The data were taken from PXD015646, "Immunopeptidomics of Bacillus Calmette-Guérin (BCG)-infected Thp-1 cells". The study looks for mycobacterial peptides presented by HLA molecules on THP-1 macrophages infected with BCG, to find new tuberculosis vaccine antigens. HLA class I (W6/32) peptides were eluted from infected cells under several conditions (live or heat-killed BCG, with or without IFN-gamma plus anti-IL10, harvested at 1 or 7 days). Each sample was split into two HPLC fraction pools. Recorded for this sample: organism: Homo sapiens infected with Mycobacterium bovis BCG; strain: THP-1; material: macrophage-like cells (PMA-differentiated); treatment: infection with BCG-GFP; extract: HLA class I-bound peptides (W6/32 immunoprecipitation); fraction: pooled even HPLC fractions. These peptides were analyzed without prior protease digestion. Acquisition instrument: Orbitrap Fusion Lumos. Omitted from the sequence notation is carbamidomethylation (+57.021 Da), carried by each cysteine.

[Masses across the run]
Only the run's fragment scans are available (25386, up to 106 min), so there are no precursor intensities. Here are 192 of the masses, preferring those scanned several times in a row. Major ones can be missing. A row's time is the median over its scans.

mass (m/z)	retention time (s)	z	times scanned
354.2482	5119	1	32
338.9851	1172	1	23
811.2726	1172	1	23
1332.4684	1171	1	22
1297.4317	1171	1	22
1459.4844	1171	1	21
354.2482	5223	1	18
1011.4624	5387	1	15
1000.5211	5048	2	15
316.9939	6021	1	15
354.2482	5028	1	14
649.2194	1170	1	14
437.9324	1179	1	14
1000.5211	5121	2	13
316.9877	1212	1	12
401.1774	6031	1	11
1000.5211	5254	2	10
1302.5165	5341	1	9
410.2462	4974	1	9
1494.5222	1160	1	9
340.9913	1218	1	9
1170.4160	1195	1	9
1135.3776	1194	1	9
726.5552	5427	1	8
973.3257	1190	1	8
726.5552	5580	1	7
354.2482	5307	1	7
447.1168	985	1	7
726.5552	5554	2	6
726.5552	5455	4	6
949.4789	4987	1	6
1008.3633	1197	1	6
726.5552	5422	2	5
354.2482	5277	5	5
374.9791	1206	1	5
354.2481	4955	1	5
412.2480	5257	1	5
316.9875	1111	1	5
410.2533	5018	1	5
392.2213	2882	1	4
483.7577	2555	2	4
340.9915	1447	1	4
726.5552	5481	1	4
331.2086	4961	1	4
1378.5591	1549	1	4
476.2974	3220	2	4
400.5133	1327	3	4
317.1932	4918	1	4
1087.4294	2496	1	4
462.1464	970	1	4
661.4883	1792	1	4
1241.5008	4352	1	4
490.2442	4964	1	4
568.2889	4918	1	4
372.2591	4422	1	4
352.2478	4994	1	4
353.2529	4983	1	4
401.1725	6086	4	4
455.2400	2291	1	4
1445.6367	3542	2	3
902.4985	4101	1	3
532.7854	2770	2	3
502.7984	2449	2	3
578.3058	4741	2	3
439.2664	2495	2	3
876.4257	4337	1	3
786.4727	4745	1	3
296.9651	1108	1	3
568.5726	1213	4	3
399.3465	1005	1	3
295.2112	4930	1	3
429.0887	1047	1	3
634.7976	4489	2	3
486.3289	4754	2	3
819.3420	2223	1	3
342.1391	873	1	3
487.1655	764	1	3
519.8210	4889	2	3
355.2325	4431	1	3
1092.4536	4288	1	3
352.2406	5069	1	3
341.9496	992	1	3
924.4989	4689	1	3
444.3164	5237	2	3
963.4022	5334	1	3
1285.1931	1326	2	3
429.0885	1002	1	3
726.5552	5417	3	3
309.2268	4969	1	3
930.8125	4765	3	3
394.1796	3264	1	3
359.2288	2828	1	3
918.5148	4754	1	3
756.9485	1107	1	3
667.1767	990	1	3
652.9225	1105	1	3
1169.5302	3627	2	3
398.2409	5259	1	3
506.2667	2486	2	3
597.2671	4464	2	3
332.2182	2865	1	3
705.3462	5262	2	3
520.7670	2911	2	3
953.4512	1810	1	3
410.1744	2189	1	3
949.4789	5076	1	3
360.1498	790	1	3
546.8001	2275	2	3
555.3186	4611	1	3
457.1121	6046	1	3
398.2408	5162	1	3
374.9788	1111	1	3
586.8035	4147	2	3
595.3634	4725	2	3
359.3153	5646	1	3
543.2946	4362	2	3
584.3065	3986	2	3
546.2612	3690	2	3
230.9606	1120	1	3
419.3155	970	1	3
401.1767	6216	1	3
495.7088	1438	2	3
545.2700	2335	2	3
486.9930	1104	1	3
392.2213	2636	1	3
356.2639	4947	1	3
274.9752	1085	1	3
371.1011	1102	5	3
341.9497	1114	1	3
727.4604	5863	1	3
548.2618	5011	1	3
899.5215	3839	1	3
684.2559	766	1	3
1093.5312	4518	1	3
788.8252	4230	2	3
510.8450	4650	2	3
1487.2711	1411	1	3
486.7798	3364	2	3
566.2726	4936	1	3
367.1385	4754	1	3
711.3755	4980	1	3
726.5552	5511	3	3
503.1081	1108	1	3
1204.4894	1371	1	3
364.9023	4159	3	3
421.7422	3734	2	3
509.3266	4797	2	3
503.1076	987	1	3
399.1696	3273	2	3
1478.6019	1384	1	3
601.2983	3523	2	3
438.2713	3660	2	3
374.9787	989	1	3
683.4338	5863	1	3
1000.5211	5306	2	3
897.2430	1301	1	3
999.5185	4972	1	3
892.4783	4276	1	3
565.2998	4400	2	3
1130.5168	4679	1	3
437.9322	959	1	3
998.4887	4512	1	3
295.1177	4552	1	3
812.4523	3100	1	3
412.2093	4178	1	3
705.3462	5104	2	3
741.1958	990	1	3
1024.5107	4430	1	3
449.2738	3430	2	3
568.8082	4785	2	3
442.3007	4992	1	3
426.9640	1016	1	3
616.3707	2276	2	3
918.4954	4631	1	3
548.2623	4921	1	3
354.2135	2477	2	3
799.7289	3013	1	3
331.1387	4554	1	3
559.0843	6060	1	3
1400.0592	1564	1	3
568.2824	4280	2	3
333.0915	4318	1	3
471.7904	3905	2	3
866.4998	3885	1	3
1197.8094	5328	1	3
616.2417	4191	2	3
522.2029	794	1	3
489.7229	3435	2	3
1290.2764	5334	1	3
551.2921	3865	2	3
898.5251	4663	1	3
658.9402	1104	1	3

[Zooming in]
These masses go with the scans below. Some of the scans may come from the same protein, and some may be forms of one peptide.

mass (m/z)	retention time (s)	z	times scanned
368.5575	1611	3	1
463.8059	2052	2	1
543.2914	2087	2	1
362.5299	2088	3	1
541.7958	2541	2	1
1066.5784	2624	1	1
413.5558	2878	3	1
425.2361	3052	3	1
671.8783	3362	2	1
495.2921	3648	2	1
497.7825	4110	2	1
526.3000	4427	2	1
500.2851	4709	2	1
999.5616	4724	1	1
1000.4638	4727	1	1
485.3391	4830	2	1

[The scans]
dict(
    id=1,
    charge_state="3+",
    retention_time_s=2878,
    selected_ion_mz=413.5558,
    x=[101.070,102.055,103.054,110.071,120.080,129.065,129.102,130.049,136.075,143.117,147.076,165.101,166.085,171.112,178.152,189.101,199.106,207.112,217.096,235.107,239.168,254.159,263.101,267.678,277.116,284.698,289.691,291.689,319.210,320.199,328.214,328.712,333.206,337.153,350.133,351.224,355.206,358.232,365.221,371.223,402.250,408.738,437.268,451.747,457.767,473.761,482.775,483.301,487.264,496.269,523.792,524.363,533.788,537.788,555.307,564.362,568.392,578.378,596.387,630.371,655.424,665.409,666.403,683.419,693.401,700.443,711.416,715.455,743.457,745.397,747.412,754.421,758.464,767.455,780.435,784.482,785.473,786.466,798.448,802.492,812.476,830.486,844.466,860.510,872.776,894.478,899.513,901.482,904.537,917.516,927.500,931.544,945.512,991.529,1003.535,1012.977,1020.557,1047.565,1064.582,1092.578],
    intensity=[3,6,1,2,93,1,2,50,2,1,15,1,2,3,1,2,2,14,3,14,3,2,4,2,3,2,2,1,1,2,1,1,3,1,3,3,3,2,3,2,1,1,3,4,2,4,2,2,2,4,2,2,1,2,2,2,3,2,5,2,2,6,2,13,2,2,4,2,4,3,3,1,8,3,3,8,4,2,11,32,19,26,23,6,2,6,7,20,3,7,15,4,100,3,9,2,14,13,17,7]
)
ID: TPRKLSFDFQ
Confidence: 99%
From: Tryptophan--tRNA ligase, cytoplasmic (WARS1, P23381, Homo sapiens)
Fragment ions: [(945.512, "b8"), (120.080, "Imm-F"), (130.049, "y1-NH3"), (802.492, "a7"), (830.486, "b7"), (812.476, "b7-H2O"), (1064.582, "a9"), (927.500, "b8-H2O"), (147.076, "y1"), (207.112, "internal-SF-CO"), (235.107, "internal-SF"), (683.419, "b6"), (1092.578, "b9"), (917.516, "a8"), (665.409, "b6-H2O"), (596.387, "b5"), (263.101, "internal-FD"), (277.116, "y2-NH3"), (101.070, "Imm-Q"), (350.133, "internal-SFD"), (333.206, "b6-H2O²⁺"), (355.206, "b3"), (217.096, "internal-SF-H2O"), (171.112, "a2"), (568.392, "a5"), (483.301, "b4"), (199.106, "b2"), (289.691, "b5-H2O²⁺"), (537.788, "b9-H2O²⁺"), (655.424, "a6"), (578.378, "b5-H2O"), (254.159, "internal-PR"), (129.065, "y1-H2O")]

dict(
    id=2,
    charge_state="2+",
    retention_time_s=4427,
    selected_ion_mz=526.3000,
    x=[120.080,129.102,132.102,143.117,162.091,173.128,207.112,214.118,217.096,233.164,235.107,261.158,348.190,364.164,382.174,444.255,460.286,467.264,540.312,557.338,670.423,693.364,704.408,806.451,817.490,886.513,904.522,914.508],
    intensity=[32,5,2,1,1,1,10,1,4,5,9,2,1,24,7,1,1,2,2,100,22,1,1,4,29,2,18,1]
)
ID: FSFLPTRAL
Confidence: 99%
From: F-box only protein 46 (FBXO46, Q6PJ61, Homo sapiens)
Fragment ions: [(557.338, "y5"), (120.080, "Imm-F"), (817.490, "y7"), (364.164, "b3-H2O"), (670.423, "y6"), (904.522, "y8"), (207.112, "a2"), (235.107, "b2"), (382.174, "b3"), (233.164, "internal-FL-CO"), (217.096, "b2-H2O"), (540.312, "y5-NH3"), (261.158, "internal-FL"), (886.513, "y8-H2O"), (132.102, "y1"), (460.286, "y4"), (348.190, "internal-SFL"), (693.364, "b6"), (444.255, "y8-NH3²⁺")]

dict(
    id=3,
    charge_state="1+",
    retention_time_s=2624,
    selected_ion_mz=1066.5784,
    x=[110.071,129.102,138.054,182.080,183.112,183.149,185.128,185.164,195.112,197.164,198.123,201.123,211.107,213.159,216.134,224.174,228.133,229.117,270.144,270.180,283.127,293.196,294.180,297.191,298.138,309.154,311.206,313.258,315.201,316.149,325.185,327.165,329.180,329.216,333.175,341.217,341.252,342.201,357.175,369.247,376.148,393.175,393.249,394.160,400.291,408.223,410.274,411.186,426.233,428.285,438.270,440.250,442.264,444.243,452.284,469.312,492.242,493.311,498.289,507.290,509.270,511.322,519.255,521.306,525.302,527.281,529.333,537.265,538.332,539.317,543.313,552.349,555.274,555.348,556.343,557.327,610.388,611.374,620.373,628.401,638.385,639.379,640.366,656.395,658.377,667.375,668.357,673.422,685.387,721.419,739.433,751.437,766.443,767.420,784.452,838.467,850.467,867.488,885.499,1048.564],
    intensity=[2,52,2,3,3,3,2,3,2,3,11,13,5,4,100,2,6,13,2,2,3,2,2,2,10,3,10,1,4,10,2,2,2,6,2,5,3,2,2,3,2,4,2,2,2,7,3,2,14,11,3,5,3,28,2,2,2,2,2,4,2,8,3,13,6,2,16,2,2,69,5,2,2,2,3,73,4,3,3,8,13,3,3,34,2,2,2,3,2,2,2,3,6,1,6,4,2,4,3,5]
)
ID: EVSKIVQTY
Confidence: 99%
From: Alpha-actinin-1 (ACTN1, P12814, Homo sapiens)
Fragment ions: [(216.134, "internal-SK"), (557.327, "b5"), (539.317, "b5-H2O"), (656.395, "b6"), (444.243, "b4"), (529.333, "a5"), (426.233, "b4-H2O"), (201.123, "a2"), (638.385, "b6-H2O"), (229.117, "b2"), (198.123, "internal-SK-H2O"), (428.285, "internal-VSKI"), (311.206, "internal-SKI-H2O"), (316.149, "b3"), (628.401, "a6"), (784.452, "b7"), (329.216, "internal-SKI"), (228.133, "internal-VQ"), (766.443, "b7-H2O"), (1048.564, "prec-H2O"), (341.217, "internal-IVQ"), (315.201, "internal-VSK"), (838.467, "y7"), (393.175, "y3-H2O"), (867.488, "b8-H2O"), (213.159, "internal-IV"), (751.437, "y6"), (182.080, "y1"), (341.252, "internal-KIV"), (185.164, "internal-IV-CO"), (885.499, "b8"), (283.127, "y2"), (442.264, "internal-IVQT"), (492.242, "y4-H2O"), (329.180, "internal-VQT"), (469.312, "internal-KIVQ"), (411.186, "y3"), (297.191, "internal-VSK-H2O"), (767.420, "b7-NH3")]

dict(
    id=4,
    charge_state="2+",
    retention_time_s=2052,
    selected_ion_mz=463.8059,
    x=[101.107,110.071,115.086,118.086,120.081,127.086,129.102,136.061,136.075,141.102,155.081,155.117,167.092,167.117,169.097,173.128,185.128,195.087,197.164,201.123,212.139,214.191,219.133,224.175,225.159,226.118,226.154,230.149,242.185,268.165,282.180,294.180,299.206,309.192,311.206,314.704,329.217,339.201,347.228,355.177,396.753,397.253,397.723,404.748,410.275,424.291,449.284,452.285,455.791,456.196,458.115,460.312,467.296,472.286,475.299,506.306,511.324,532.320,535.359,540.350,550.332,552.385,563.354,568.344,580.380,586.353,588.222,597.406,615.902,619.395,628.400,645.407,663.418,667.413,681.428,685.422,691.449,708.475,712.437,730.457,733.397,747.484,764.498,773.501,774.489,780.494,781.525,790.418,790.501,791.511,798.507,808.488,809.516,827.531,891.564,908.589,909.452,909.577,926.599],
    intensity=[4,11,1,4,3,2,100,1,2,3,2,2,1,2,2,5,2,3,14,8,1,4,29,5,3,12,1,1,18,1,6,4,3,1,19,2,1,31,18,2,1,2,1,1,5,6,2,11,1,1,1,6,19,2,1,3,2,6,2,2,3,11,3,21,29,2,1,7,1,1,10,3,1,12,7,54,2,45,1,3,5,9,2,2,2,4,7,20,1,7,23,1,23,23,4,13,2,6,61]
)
ID: KIGPALKTV
Confidence: 98%
From: Serine/threonine-protein kinase SMG1 (SMG1, Q96Q15, Homo sapiens)
Fragment ions: [(926.599, "prec"), (685.422, "y7"), (708.475, "b7"), (339.201, "internal-IGPA"), (219.133, "y2"), (580.380, "b6"), (809.516, "b8"), (798.507, "y8"), (467.296, "b5"), (242.185, "b2"), (347.228, "y3"), (667.413, "y7-H2O"), (226.118, "internal-GPA"), (552.385, "a6"), (628.400, "y6"), (201.123, "y2-H2O"), (791.511, "b8-H2O"), (781.525, "a8"), (282.180, "b3-NH3"), (460.312, "y4"), (410.275, "internal-PALK"), (224.175, "b2-H2O"), (101.107, "a1"), (780.494, "y8-H2O"), (118.086, "y1"), (214.191, "a2"), (299.206, "b3"), (225.159, "b2-NH3"), (141.102, "internal-PA-CO"), (563.354, "b6-NH3"), (185.128, "internal-AL"), (169.097, "internal-PA"), (449.284, "b5-H2O"), (691.449, "b7-NH3"), (314.704, "y6²⁺"), (127.086, "internal-GP-CO"), (511.324, "internal-PALKT"), (155.081, "internal-GP"), (396.753, "b8-NH3²⁺"), (230.149, "internal-KT"), (329.217, "y3-H2O"), (268.165, "internal-IGP"), (212.139, "internal-KT-H2O")]

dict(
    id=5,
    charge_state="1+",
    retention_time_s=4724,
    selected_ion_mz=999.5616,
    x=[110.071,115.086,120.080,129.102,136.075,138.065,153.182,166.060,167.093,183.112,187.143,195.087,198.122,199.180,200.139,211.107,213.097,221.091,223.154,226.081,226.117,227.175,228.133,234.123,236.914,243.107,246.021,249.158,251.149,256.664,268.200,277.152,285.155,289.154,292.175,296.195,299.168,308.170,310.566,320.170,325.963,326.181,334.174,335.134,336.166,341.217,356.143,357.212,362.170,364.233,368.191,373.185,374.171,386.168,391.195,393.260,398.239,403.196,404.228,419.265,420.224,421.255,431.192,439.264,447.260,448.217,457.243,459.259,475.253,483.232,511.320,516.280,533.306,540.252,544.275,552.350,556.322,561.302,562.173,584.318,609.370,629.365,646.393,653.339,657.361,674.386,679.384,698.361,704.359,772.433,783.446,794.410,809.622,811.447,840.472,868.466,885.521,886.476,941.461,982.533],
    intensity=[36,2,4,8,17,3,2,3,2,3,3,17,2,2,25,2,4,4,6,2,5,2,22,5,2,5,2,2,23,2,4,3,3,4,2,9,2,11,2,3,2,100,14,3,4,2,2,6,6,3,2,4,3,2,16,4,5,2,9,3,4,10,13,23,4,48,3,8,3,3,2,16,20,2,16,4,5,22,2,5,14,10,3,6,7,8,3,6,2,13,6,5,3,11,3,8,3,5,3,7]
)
ID: NLYGLLHGL
Confidence: 99%
From: Rho guanine nucleotide exchange factor 2 (ARHGEF2, Q92974, Homo sapiens)
Fragment ions: [(326.181, "y3"), (448.217, "b4"), (110.071, "Imm-H"), (200.139, "a2"), (439.264, "y4"), (251.149, "internal-LH"), (561.302, "b5"), (228.133, "b2"), (533.306, "a5"), (195.087, "internal-HG"), (136.075, "Imm-Y"), (544.275, "b5-NH3"), (391.195, "b3"), (334.174, "internal-LYG"), (609.370, "y6"), (772.433, "y7"), (431.192, "b4-NH3"), (811.447, "b7"), (308.170, "y3-H2O"), (421.255, "y4-H2O"), (868.466, "b8"), (674.386, "b6"), (982.533, "prec-NH3"), (657.361, "b6-NH3"), (783.446, "a7"), (223.154, "internal-LH-CO"), (794.410, "b7-NH3"), (552.350, "y5"), (420.224, "a4"), (447.260, "internal-LYGL"), (221.091, "internal-YG"), (840.472, "a8"), (885.521, "y8"), (646.393, "a6"), (364.233, "internal-LLH"), (277.152, "internal-LY"), (249.158, "internal-LY-CO"), (227.175, "internal-LL"), (199.180, "internal-LL-CO"), (167.093, "internal-HG-CO")]

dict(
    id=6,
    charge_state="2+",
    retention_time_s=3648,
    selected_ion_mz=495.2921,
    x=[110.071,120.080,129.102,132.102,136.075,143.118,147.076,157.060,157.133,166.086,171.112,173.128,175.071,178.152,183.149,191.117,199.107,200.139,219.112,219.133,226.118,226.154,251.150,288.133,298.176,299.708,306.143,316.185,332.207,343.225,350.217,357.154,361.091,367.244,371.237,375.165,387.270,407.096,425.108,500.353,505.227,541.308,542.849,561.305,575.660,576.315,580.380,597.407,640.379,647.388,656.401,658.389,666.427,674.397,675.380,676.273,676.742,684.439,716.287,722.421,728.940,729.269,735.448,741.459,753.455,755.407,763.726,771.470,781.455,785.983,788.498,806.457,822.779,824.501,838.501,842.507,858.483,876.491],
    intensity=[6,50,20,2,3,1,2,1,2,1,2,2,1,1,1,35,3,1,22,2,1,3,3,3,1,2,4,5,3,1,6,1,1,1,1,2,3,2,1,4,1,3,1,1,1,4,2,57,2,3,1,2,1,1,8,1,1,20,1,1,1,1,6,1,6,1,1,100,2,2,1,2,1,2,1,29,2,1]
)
ID: FASSPLRVL
Confidence: 99%
From: Protein transport protein Sec31A (SEC31A, O94979, Homo sapiens)
Fragment ions: [(771.470, "y7"), (597.407, "y5"), (120.080, "Imm-F"), (191.117, "a2"), (842.507, "y8"), (219.112, "b2"), (684.439, "y6"), (753.455, "y7-H2O"), (500.353, "y4"), (306.143, "b3"), (288.133, "b3-H2O"), (387.270, "y3"), (824.501, "y8-H2O"), (375.165, "b4-H2O"), (580.380, "y5-NH3"), (132.102, "y1"), (147.076, "internal-SS-CO"), (858.483, "b8"), (367.244, "internal-PLR"), (157.060, "internal-SS-H2O"), (298.176, "internal-SPL"), (666.427, "y6-H2O"), (175.071, "internal-SS")]
Looks chimeric with: HLVPEVPTV/2 at m/z 495.78, with y2 219.133, b2 251.150, y3 316.185, b3 350.217, b5 576.315, b6 675.380

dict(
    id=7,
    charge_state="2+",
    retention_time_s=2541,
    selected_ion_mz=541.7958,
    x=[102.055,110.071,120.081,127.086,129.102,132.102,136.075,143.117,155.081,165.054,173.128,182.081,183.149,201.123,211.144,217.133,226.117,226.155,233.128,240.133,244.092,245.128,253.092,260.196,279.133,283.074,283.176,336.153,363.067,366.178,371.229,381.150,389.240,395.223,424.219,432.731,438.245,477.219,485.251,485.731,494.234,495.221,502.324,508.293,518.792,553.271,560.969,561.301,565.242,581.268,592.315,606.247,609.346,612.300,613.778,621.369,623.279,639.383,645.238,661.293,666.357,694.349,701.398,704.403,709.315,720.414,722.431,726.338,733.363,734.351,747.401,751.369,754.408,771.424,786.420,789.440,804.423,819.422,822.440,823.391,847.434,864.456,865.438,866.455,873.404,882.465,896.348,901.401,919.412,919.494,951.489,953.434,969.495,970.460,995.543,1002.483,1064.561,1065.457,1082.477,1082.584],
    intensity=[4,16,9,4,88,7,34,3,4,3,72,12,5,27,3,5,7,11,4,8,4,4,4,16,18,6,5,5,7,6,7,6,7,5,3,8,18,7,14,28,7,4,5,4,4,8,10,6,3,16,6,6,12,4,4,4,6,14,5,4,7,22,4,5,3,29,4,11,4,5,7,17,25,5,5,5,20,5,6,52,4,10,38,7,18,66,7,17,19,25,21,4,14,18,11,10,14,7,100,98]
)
ID: SLQDHIEKI
Confidence: 99%
From: Utrophin (UTRN, P46939, Homo sapiens)
Fragment ions: [(1082.584, "prec"), (173.128, "a2"), (882.465, "y7"), (823.391, "b7"), (865.438, "y7-NH3"), (201.123, "b2"), (754.408, "y6"), (694.349, "b6"), (951.489, "b8"), (581.268, "b5"), (110.071, "Imm-H"), (260.196, "y2"), (639.383, "y5"), (995.543, "y8"), (864.456, "y7-H2O"), (432.731, "y7-H2O²⁺"), (553.271, "a5"), (666.357, "a6"), (389.240, "y3"), (494.234, "internal-LQDH"), (371.229, "y3-H2O"), (132.102, "y1"), (366.178, "internal-DHI"), (381.150, "internal-QDH"), (502.324, "y4"), (495.221, "internal-DHIE"), (102.055, "Imm-E"), (621.369, "y5-H2O")]
Looks chimeric with: IPFNSTNKY/2 at m/z 542.28, with y1 182.081, b2 211.144, y3 424.219, y5 612.300, y6 726.338, y7 873.404, y8 970.460

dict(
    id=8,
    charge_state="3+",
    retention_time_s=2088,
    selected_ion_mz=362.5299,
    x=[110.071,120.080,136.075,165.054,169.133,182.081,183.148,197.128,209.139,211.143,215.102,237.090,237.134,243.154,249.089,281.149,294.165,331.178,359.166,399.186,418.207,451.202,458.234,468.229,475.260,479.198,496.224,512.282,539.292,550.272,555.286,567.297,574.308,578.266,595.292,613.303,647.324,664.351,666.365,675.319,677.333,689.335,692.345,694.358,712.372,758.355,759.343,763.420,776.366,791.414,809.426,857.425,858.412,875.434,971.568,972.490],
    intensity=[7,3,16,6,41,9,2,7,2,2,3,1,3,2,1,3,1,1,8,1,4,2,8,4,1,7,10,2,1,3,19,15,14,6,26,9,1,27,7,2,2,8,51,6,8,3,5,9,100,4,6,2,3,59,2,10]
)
ID: LPVSDRHVY
Confidence: 99%
From: Zinc finger homeobox protein 3 (ZFHX3, Q15911, Homo sapiens)
Fragment ions: [(776.366, "y6"), (875.434, "y7"), (692.345, "internal-PVSDRH"), (169.133, "internal-PV-CO"), (555.286, "internal-PVSDR"), (136.075, "Imm-Y"), (574.308, "y4"), (496.224, "internal-SDRH"), (972.490, "y8"), (182.081, "y1"), (689.335, "y5"), (359.166, "internal-SDR"), (458.234, "internal-VSDR"), (110.071, "Imm-H"), (197.128, "internal-PV"), (759.343, "y6-NH3"), (418.207, "y3"), (281.149, "y2"), (858.412, "y7-NH3"), (237.134, "internal-HV"), (758.355, "y6-H2O"), (857.425, "y7-H2O"), (211.143, "b2"), (183.148, "a2"), (209.139, "internal-HV-CO"), (294.165, "internal-RH"), (399.186, "internal-PVSD")]

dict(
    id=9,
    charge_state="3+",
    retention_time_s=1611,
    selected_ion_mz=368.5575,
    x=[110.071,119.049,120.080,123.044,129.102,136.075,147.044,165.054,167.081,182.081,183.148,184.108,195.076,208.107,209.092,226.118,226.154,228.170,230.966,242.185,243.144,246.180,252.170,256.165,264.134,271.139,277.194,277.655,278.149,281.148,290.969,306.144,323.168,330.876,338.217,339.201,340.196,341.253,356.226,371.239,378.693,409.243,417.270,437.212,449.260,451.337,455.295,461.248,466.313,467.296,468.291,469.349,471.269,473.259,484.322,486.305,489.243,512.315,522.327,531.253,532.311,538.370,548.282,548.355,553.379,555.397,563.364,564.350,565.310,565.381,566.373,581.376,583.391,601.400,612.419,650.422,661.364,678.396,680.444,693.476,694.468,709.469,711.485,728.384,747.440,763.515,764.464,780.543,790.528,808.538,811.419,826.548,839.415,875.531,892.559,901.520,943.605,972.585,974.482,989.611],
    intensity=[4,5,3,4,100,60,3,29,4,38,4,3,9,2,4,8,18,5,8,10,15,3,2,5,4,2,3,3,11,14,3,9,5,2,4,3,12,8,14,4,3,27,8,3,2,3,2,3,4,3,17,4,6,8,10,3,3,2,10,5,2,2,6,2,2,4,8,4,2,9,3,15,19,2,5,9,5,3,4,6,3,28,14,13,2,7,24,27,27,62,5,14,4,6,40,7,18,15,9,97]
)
ID: NPKNKIKVY
Confidence: 99%
From: Exostosin-2 (EXT2, Q93063, Homo sapiens)
Fragment ions: [(989.611, "y8"), (136.075, "Imm-Y"), (892.559, "y7"), (182.081, "y1"), (709.469, "internal-PKNKIK"), (409.243, "y3"), (764.464, "y6"), (468.291, "internal-PKNK"), (972.585, "y8-NH3"), (581.376, "internal-PKNKI"), (281.148, "y2"), (356.226, "internal-NKI"), (340.196, "b3"), (522.327, "y4"), (484.322, "internal-KNKI"), (650.422, "y5"), (195.076, "b2-NH3"), (341.253, "internal-IKV"), (875.531, "y7-NH3"), (323.168, "b3-NH3"), (469.349, "internal-KIKV"), (371.239, "internal-KNK"), (184.108, "a2"), (678.396, "b6-NH3"), (437.212, "b4-NH3"), (747.440, "y6-NH3"), (565.310, "b5-NH3")]

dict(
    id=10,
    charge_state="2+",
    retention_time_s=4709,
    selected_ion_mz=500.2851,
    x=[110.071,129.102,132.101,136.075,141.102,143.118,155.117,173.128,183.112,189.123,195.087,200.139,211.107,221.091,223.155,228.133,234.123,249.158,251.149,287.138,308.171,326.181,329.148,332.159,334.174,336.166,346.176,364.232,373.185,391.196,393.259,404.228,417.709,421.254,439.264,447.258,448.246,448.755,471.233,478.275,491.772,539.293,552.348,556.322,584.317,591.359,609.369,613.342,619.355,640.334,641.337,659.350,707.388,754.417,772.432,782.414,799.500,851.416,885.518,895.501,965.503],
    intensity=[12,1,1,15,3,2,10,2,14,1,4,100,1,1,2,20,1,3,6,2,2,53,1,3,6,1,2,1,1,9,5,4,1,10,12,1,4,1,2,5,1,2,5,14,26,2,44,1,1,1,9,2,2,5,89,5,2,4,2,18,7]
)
Same neutral mass as scan 5, at another charge and at about the same time. Recurring here: that scan's b2, b3, y3, y4, y5, y6, y7 and y8.
ID: NLYGLLHGL
Confidence: 99%
From: Rho guanine nucleotide exchange factor 2 (ARHGEF2, Q92974, Homo sapiens)
Fragment ions: [(200.139, "a2"), (772.432, "y7"), (326.181, "y3"), (609.369, "y6"), (228.133, "b2"), (136.075, "Imm-Y"), (110.071, "Imm-H"), (439.264, "y4"), (421.254, "y4-H2O"), (391.196, "b3"), (251.149, "internal-LH"), (334.174, "internal-LYG"), (552.348, "y5"), (195.087, "internal-HG"), (885.518, "y8"), (308.171, "y3-H2O"), (223.155, "internal-LH-CO"), (189.123, "y2"), (132.101, "y1"), (447.258, "internal-LYGL"), (211.107, "b2-NH3"), (221.091, "internal-YG"), (491.772, "prec-NH3²⁺"), (364.232, "internal-LLH"), (373.185, "b3-H2O")]

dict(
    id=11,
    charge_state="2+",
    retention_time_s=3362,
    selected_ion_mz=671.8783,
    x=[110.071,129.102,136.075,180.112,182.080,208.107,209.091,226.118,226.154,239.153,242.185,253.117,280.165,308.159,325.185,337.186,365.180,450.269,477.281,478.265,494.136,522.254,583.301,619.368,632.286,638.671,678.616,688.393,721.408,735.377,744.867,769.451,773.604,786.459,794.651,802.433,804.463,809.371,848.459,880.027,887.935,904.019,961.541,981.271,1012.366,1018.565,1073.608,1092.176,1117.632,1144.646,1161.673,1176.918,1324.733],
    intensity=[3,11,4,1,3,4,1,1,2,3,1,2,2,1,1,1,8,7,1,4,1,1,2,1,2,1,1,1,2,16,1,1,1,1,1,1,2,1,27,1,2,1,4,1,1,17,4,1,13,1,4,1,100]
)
ID: QPVGILGRPATAY
Confidence: 99%
From: Kinesin-associated protein 3 (KIFAP3, Q92845, Homo sapiens)
Fragment ions: [(848.459, "y8"), (1018.565, "y10"), (735.377, "y7"), (1117.632, "y11"), (365.180, "b4-NH3"), (136.075, "Imm-Y"), (208.107, "b2-H2O"), (478.265, "b5-NH3"), (1073.608, "b11-NH3"), (1161.673, "b12"), (961.541, "y9"), (182.080, "y1"), (253.117, "y2"), (804.463, "b8-NH3"), (1144.646, "b12-NH3"), (308.159, "b3-NH3"), (522.254, "y5"), (325.185, "b3"), (226.118, "b2"), (477.281, "b5-H2O"), (209.091, "b2-NH3")]

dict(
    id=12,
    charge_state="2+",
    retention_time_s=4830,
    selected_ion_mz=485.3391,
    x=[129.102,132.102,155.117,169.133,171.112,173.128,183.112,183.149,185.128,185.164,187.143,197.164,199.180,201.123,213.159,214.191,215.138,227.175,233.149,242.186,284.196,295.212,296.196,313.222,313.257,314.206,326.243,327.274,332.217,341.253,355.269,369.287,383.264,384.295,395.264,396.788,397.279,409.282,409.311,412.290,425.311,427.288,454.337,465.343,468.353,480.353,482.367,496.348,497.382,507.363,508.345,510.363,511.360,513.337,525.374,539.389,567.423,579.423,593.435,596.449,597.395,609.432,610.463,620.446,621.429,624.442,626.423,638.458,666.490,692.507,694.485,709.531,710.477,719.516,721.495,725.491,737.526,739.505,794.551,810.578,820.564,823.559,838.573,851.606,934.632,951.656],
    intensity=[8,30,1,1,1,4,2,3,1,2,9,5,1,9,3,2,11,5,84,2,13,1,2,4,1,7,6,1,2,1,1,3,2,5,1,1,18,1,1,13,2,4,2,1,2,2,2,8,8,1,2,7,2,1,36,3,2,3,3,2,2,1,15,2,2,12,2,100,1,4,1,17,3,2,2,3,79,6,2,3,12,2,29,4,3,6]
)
ID: KLAVLLVTL
Confidence: 99%
From: Protein unc-93 homolog B1 (UNC93B1, Q9H1C4, Homo sapiens)
Fragment ions: [(638.458, "b6"), (233.149, "y2"), (737.526, "b7"), (525.374, "b5"), (132.102, "y1"), (838.573, "b8"), (397.279, "internal-LAVL"), (709.531, "a7"), (610.463, "a6"), (284.196, "internal-LAV"), (412.290, "b4"), (820.564, "b8-H2O"), (215.138, "y2-H2O"), (201.123, "internal-VT"), (497.382, "a5"), (314.206, "y3-H2O"), (326.243, "internal-VLL"), (384.295, "a4"), (227.175, "internal-LL"), (427.288, "y4-H2O"), (313.222, "b3"), (173.128, "internal-VT-CO"), (710.477, "y7-H2O"), (810.578, "a8"), (213.159, "internal-VL"), (332.217, "y3"), (296.196, "b3-NH3"), (719.516, "b7-H2O"), (823.559, "y8-H2O"), (425.311, "internal-VLLV"), (242.186, "b2"), (214.191, "a2"), (185.164, "internal-VL-CO"), (508.345, "b5-NH3"), (621.429, "b6-NH3"), (620.446, "b6-H2O"), (183.112, "internal-VT-H2O"), (199.180, "internal-LL-CO"), (295.212, "b3-H2O"), (185.128, "internal-LA"), (507.363, "b5-H2O"), (395.264, "b4-NH3"), (171.112, "internal-AV")]

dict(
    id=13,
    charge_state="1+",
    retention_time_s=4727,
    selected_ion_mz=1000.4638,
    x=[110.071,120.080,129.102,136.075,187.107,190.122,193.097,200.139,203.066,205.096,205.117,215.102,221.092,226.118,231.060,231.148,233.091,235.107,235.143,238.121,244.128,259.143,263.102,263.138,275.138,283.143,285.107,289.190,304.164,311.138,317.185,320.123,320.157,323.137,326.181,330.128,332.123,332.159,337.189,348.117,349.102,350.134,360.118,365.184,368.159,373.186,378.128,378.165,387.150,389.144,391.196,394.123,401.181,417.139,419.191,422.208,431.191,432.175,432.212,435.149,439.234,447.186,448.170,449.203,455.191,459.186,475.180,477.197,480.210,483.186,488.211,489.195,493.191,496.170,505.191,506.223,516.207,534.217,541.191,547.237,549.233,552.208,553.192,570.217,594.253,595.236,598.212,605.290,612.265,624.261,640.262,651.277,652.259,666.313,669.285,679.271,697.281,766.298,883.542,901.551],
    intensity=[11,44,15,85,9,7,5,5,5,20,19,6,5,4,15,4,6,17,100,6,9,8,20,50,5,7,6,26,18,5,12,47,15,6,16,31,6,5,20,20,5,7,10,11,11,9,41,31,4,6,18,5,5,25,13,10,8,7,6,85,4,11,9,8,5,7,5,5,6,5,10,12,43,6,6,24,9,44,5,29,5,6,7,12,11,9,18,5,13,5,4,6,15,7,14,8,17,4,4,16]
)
ID: YVDDFGVSV
Confidence: 90%
From: Exostosin-2 (EXT2, Q93063, Homo sapiens)
Fragment ions: [(235.143, "a2"), (435.149, "internal-DDFG"), (136.075, "Imm-Y"), (263.138, "b2"), (320.123, "internal-DFG"), (120.080, "Imm-F"), (493.191, "b4"), (378.128, "internal-DDF"), (330.128, "internal-VDD"), (378.165, "b3"), (205.117, "y2"), (304.164, "internal-FGV"), (391.196, "internal-FGVS"), (697.281, "b6"), (669.285, "a6"), (419.191, "internal-DFGV"), (612.265, "a5"), (244.128, "internal-GVS"), (187.107, "y2-H2O"), (679.271, "b6-H2O"), (475.180, "b4-H2O"), (605.290, "y6-H2O"), (477.197, "internal-VDDF"), (640.262, "b5"), (226.118, "internal-GVS-H2O")]

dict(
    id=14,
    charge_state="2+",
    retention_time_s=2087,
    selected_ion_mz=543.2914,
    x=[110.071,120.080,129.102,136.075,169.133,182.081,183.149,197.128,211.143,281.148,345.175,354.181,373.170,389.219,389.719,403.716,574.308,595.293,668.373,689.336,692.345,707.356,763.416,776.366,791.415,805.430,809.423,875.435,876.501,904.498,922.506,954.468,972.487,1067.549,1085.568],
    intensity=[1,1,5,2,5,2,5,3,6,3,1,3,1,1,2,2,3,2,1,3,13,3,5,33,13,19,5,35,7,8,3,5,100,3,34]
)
Same neutral mass as scan 8, at another charge and at about the same time. Recurring here: scan 8's b2, y1, y2, y4, y5, y6, y7 and y8.
ID: LPVSDRHVY
Confidence: 99%
From: Zinc finger homeobox protein 3 (ZFHX3, Q15911, Homo sapiens)
Fragment ions: [(972.487, "y8"), (875.435, "y7"), (1085.568, "prec"), (776.366, "y6"), (805.430, "b7"), (692.345, "internal-PVSDRH"), (904.498, "b8"), (876.501, "a8"), (211.143, "b2"), (169.133, "internal-PV-CO"), (954.468, "y8-H2O"), (183.149, "a2"), (574.308, "y4"), (197.128, "internal-PV"), (689.336, "y5"), (281.148, "y2"), (136.075, "Imm-Y"), (182.081, "y1"), (110.071, "Imm-H"), (668.373, "b6")]

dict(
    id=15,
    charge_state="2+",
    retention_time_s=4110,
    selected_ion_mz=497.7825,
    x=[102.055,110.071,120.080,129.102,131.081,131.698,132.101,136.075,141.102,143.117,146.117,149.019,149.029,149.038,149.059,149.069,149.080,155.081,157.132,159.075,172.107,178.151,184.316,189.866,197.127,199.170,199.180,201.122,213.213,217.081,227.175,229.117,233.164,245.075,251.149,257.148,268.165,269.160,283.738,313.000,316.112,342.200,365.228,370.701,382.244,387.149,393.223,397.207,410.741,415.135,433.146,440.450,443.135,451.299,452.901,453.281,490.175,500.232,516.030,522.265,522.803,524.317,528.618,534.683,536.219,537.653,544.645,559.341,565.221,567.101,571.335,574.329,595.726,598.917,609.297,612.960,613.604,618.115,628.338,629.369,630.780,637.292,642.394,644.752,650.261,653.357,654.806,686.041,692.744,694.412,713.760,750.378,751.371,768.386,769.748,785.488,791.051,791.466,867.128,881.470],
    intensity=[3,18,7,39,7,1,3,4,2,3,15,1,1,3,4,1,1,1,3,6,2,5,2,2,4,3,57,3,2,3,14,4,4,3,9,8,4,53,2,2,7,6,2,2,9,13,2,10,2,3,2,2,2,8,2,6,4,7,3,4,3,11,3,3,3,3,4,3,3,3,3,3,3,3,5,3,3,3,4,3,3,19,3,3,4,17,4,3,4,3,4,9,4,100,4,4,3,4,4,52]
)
ID: ILDEAALHL
Confidence: 99%
From: Autophagy-related protein 2 homolog B (ATG2B, Q96BY7, Homo sapiens)
Fragment ions: [(768.386, "y7"), (199.180, "a2"), (269.160, "y2"), (881.470, "y8"), (110.071, "Imm-H"), (653.357, "y6"), (227.175, "b2"), (387.149, "internal-DEAA"), (524.317, "y5"), (750.378, "y7-H2O"), (382.244, "y3"), (251.149, "y2-H2O"), (316.112, "internal-DEA"), (453.281, "y4"), (342.200, "b3"), (229.117, "internal-LD"), (102.055, "Imm-E"), (245.075, "internal-DE"), (217.081, "internal-DE-CO"), (132.101, "y1"), (201.122, "internal-LD-CO"), (393.223, "internal-AALH")]

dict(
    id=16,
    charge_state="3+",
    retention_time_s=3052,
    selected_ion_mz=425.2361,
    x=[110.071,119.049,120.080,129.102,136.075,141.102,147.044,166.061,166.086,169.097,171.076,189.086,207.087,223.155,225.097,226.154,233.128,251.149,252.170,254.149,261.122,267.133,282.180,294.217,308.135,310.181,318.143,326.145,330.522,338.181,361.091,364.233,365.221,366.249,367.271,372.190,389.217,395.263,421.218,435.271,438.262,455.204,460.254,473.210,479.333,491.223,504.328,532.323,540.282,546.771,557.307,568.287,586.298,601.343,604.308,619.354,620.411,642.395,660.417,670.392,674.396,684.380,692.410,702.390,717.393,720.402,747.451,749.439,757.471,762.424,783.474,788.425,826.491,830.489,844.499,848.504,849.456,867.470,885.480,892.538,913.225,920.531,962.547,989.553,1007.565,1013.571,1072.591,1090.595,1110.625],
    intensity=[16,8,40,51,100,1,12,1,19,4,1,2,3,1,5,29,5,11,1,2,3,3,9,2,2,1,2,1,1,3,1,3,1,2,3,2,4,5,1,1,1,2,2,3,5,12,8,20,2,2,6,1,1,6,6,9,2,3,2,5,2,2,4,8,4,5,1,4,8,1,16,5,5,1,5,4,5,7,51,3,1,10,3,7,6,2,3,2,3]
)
ID: YPKPALLHSTF
Confidence: 99%
From: Tryptophan--tRNA ligase, cytoplasmic (WARS1, P23381, Homo sapiens)
Fragment ions: [(136.075, "Imm-Y"), (885.480, "y8"), (120.080, "Imm-F"), (226.154, "internal-PK"), (532.323, "internal-PALLH"), (166.086, "y1"), (783.474, "b7"), (110.071, "Imm-H"), (491.223, "y4"), (251.149, "internal-LH"), (920.531, "b8"), (619.354, "internal-PALLHS"), (282.180, "internal-PAL"), (867.470, "y8-H2O"), (989.553, "b9-H2O"), (1007.565, "b9"), (557.307, "b5"), (604.308, "y5"), (225.097, "internal-HS"), (395.263, "internal-PALL"), (670.392, "b6"), (233.128, "a2"), (788.425, "y7"), (389.217, "b3"), (169.097, "internal-PA"), (717.393, "y6"), (892.538, "a8"), (1110.625, "y10"), (364.233, "internal-LLH"), (473.210, "y4-H2O"), (261.122, "b2"), (267.133, "y2"), (642.395, "a6"), (338.181, "internal-LHS"), (207.087, "internal-HS-H2O"), (1090.595, "b10-H2O"), (620.411, "internal-PKPALL"), (308.135, "internal-HST-H2O"), (189.086, "internal-ST"), (1013.571, "y9"), (372.190, "b3-NH3"), (540.282, "b5-NH3"), (223.155, "internal-LH-CO"), (171.076, "internal-ST-H2O"), (141.102, "internal-PA-CO"), (586.298, "y5-H2O"), (435.271, "internal-ALLH"), (326.145, "internal-HST")]

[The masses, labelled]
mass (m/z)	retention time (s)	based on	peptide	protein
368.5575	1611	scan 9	NPKNKIKVY	EXT2
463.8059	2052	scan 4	KIGPALKTV	SMG1
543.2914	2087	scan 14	LPVSDRHVY	ZFHX3
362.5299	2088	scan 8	LPVSDRHVY	ZFHX3
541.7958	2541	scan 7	SLQDHIEKI	UTRN
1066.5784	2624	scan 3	EVSKIVQTY	ACTN1
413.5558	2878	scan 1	TPRKLSFDFQ	WARS1
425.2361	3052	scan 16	YPKPALLHSTF	WARS1
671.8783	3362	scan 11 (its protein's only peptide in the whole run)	QPVGILGRPATAY	KIFAP3 (rests on one peptide)
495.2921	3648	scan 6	FASSPLRVL	SEC31A
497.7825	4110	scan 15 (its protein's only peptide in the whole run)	ILDEAALHL	ATG2B (rests on one peptide)
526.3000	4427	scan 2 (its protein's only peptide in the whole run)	FSFLPTRAL	FBXO46 (rests on one peptide)
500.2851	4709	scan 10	NLYGLLHGL	ARHGEF2
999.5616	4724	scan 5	NLYGLLHGL	ARHGEF2
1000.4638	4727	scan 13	YVDDFGVSV	EXT2
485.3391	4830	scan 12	KLAVLLVTL	UNC93B1

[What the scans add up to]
- Scans 1 and 16: 2 peptides of Tryptophan--tRNA ligase, cytoplasmic (WARS1, P23381, Homo sapiens). These scans cover residues 329-339 and 462-471 of its 471 residues.
- Scans 9 and 13: 2 peptides of Exostosin-2 (EXT2, Q93063, Homo sapiens). These scans cover residues 99-107 and 114-122 of its 718 residues.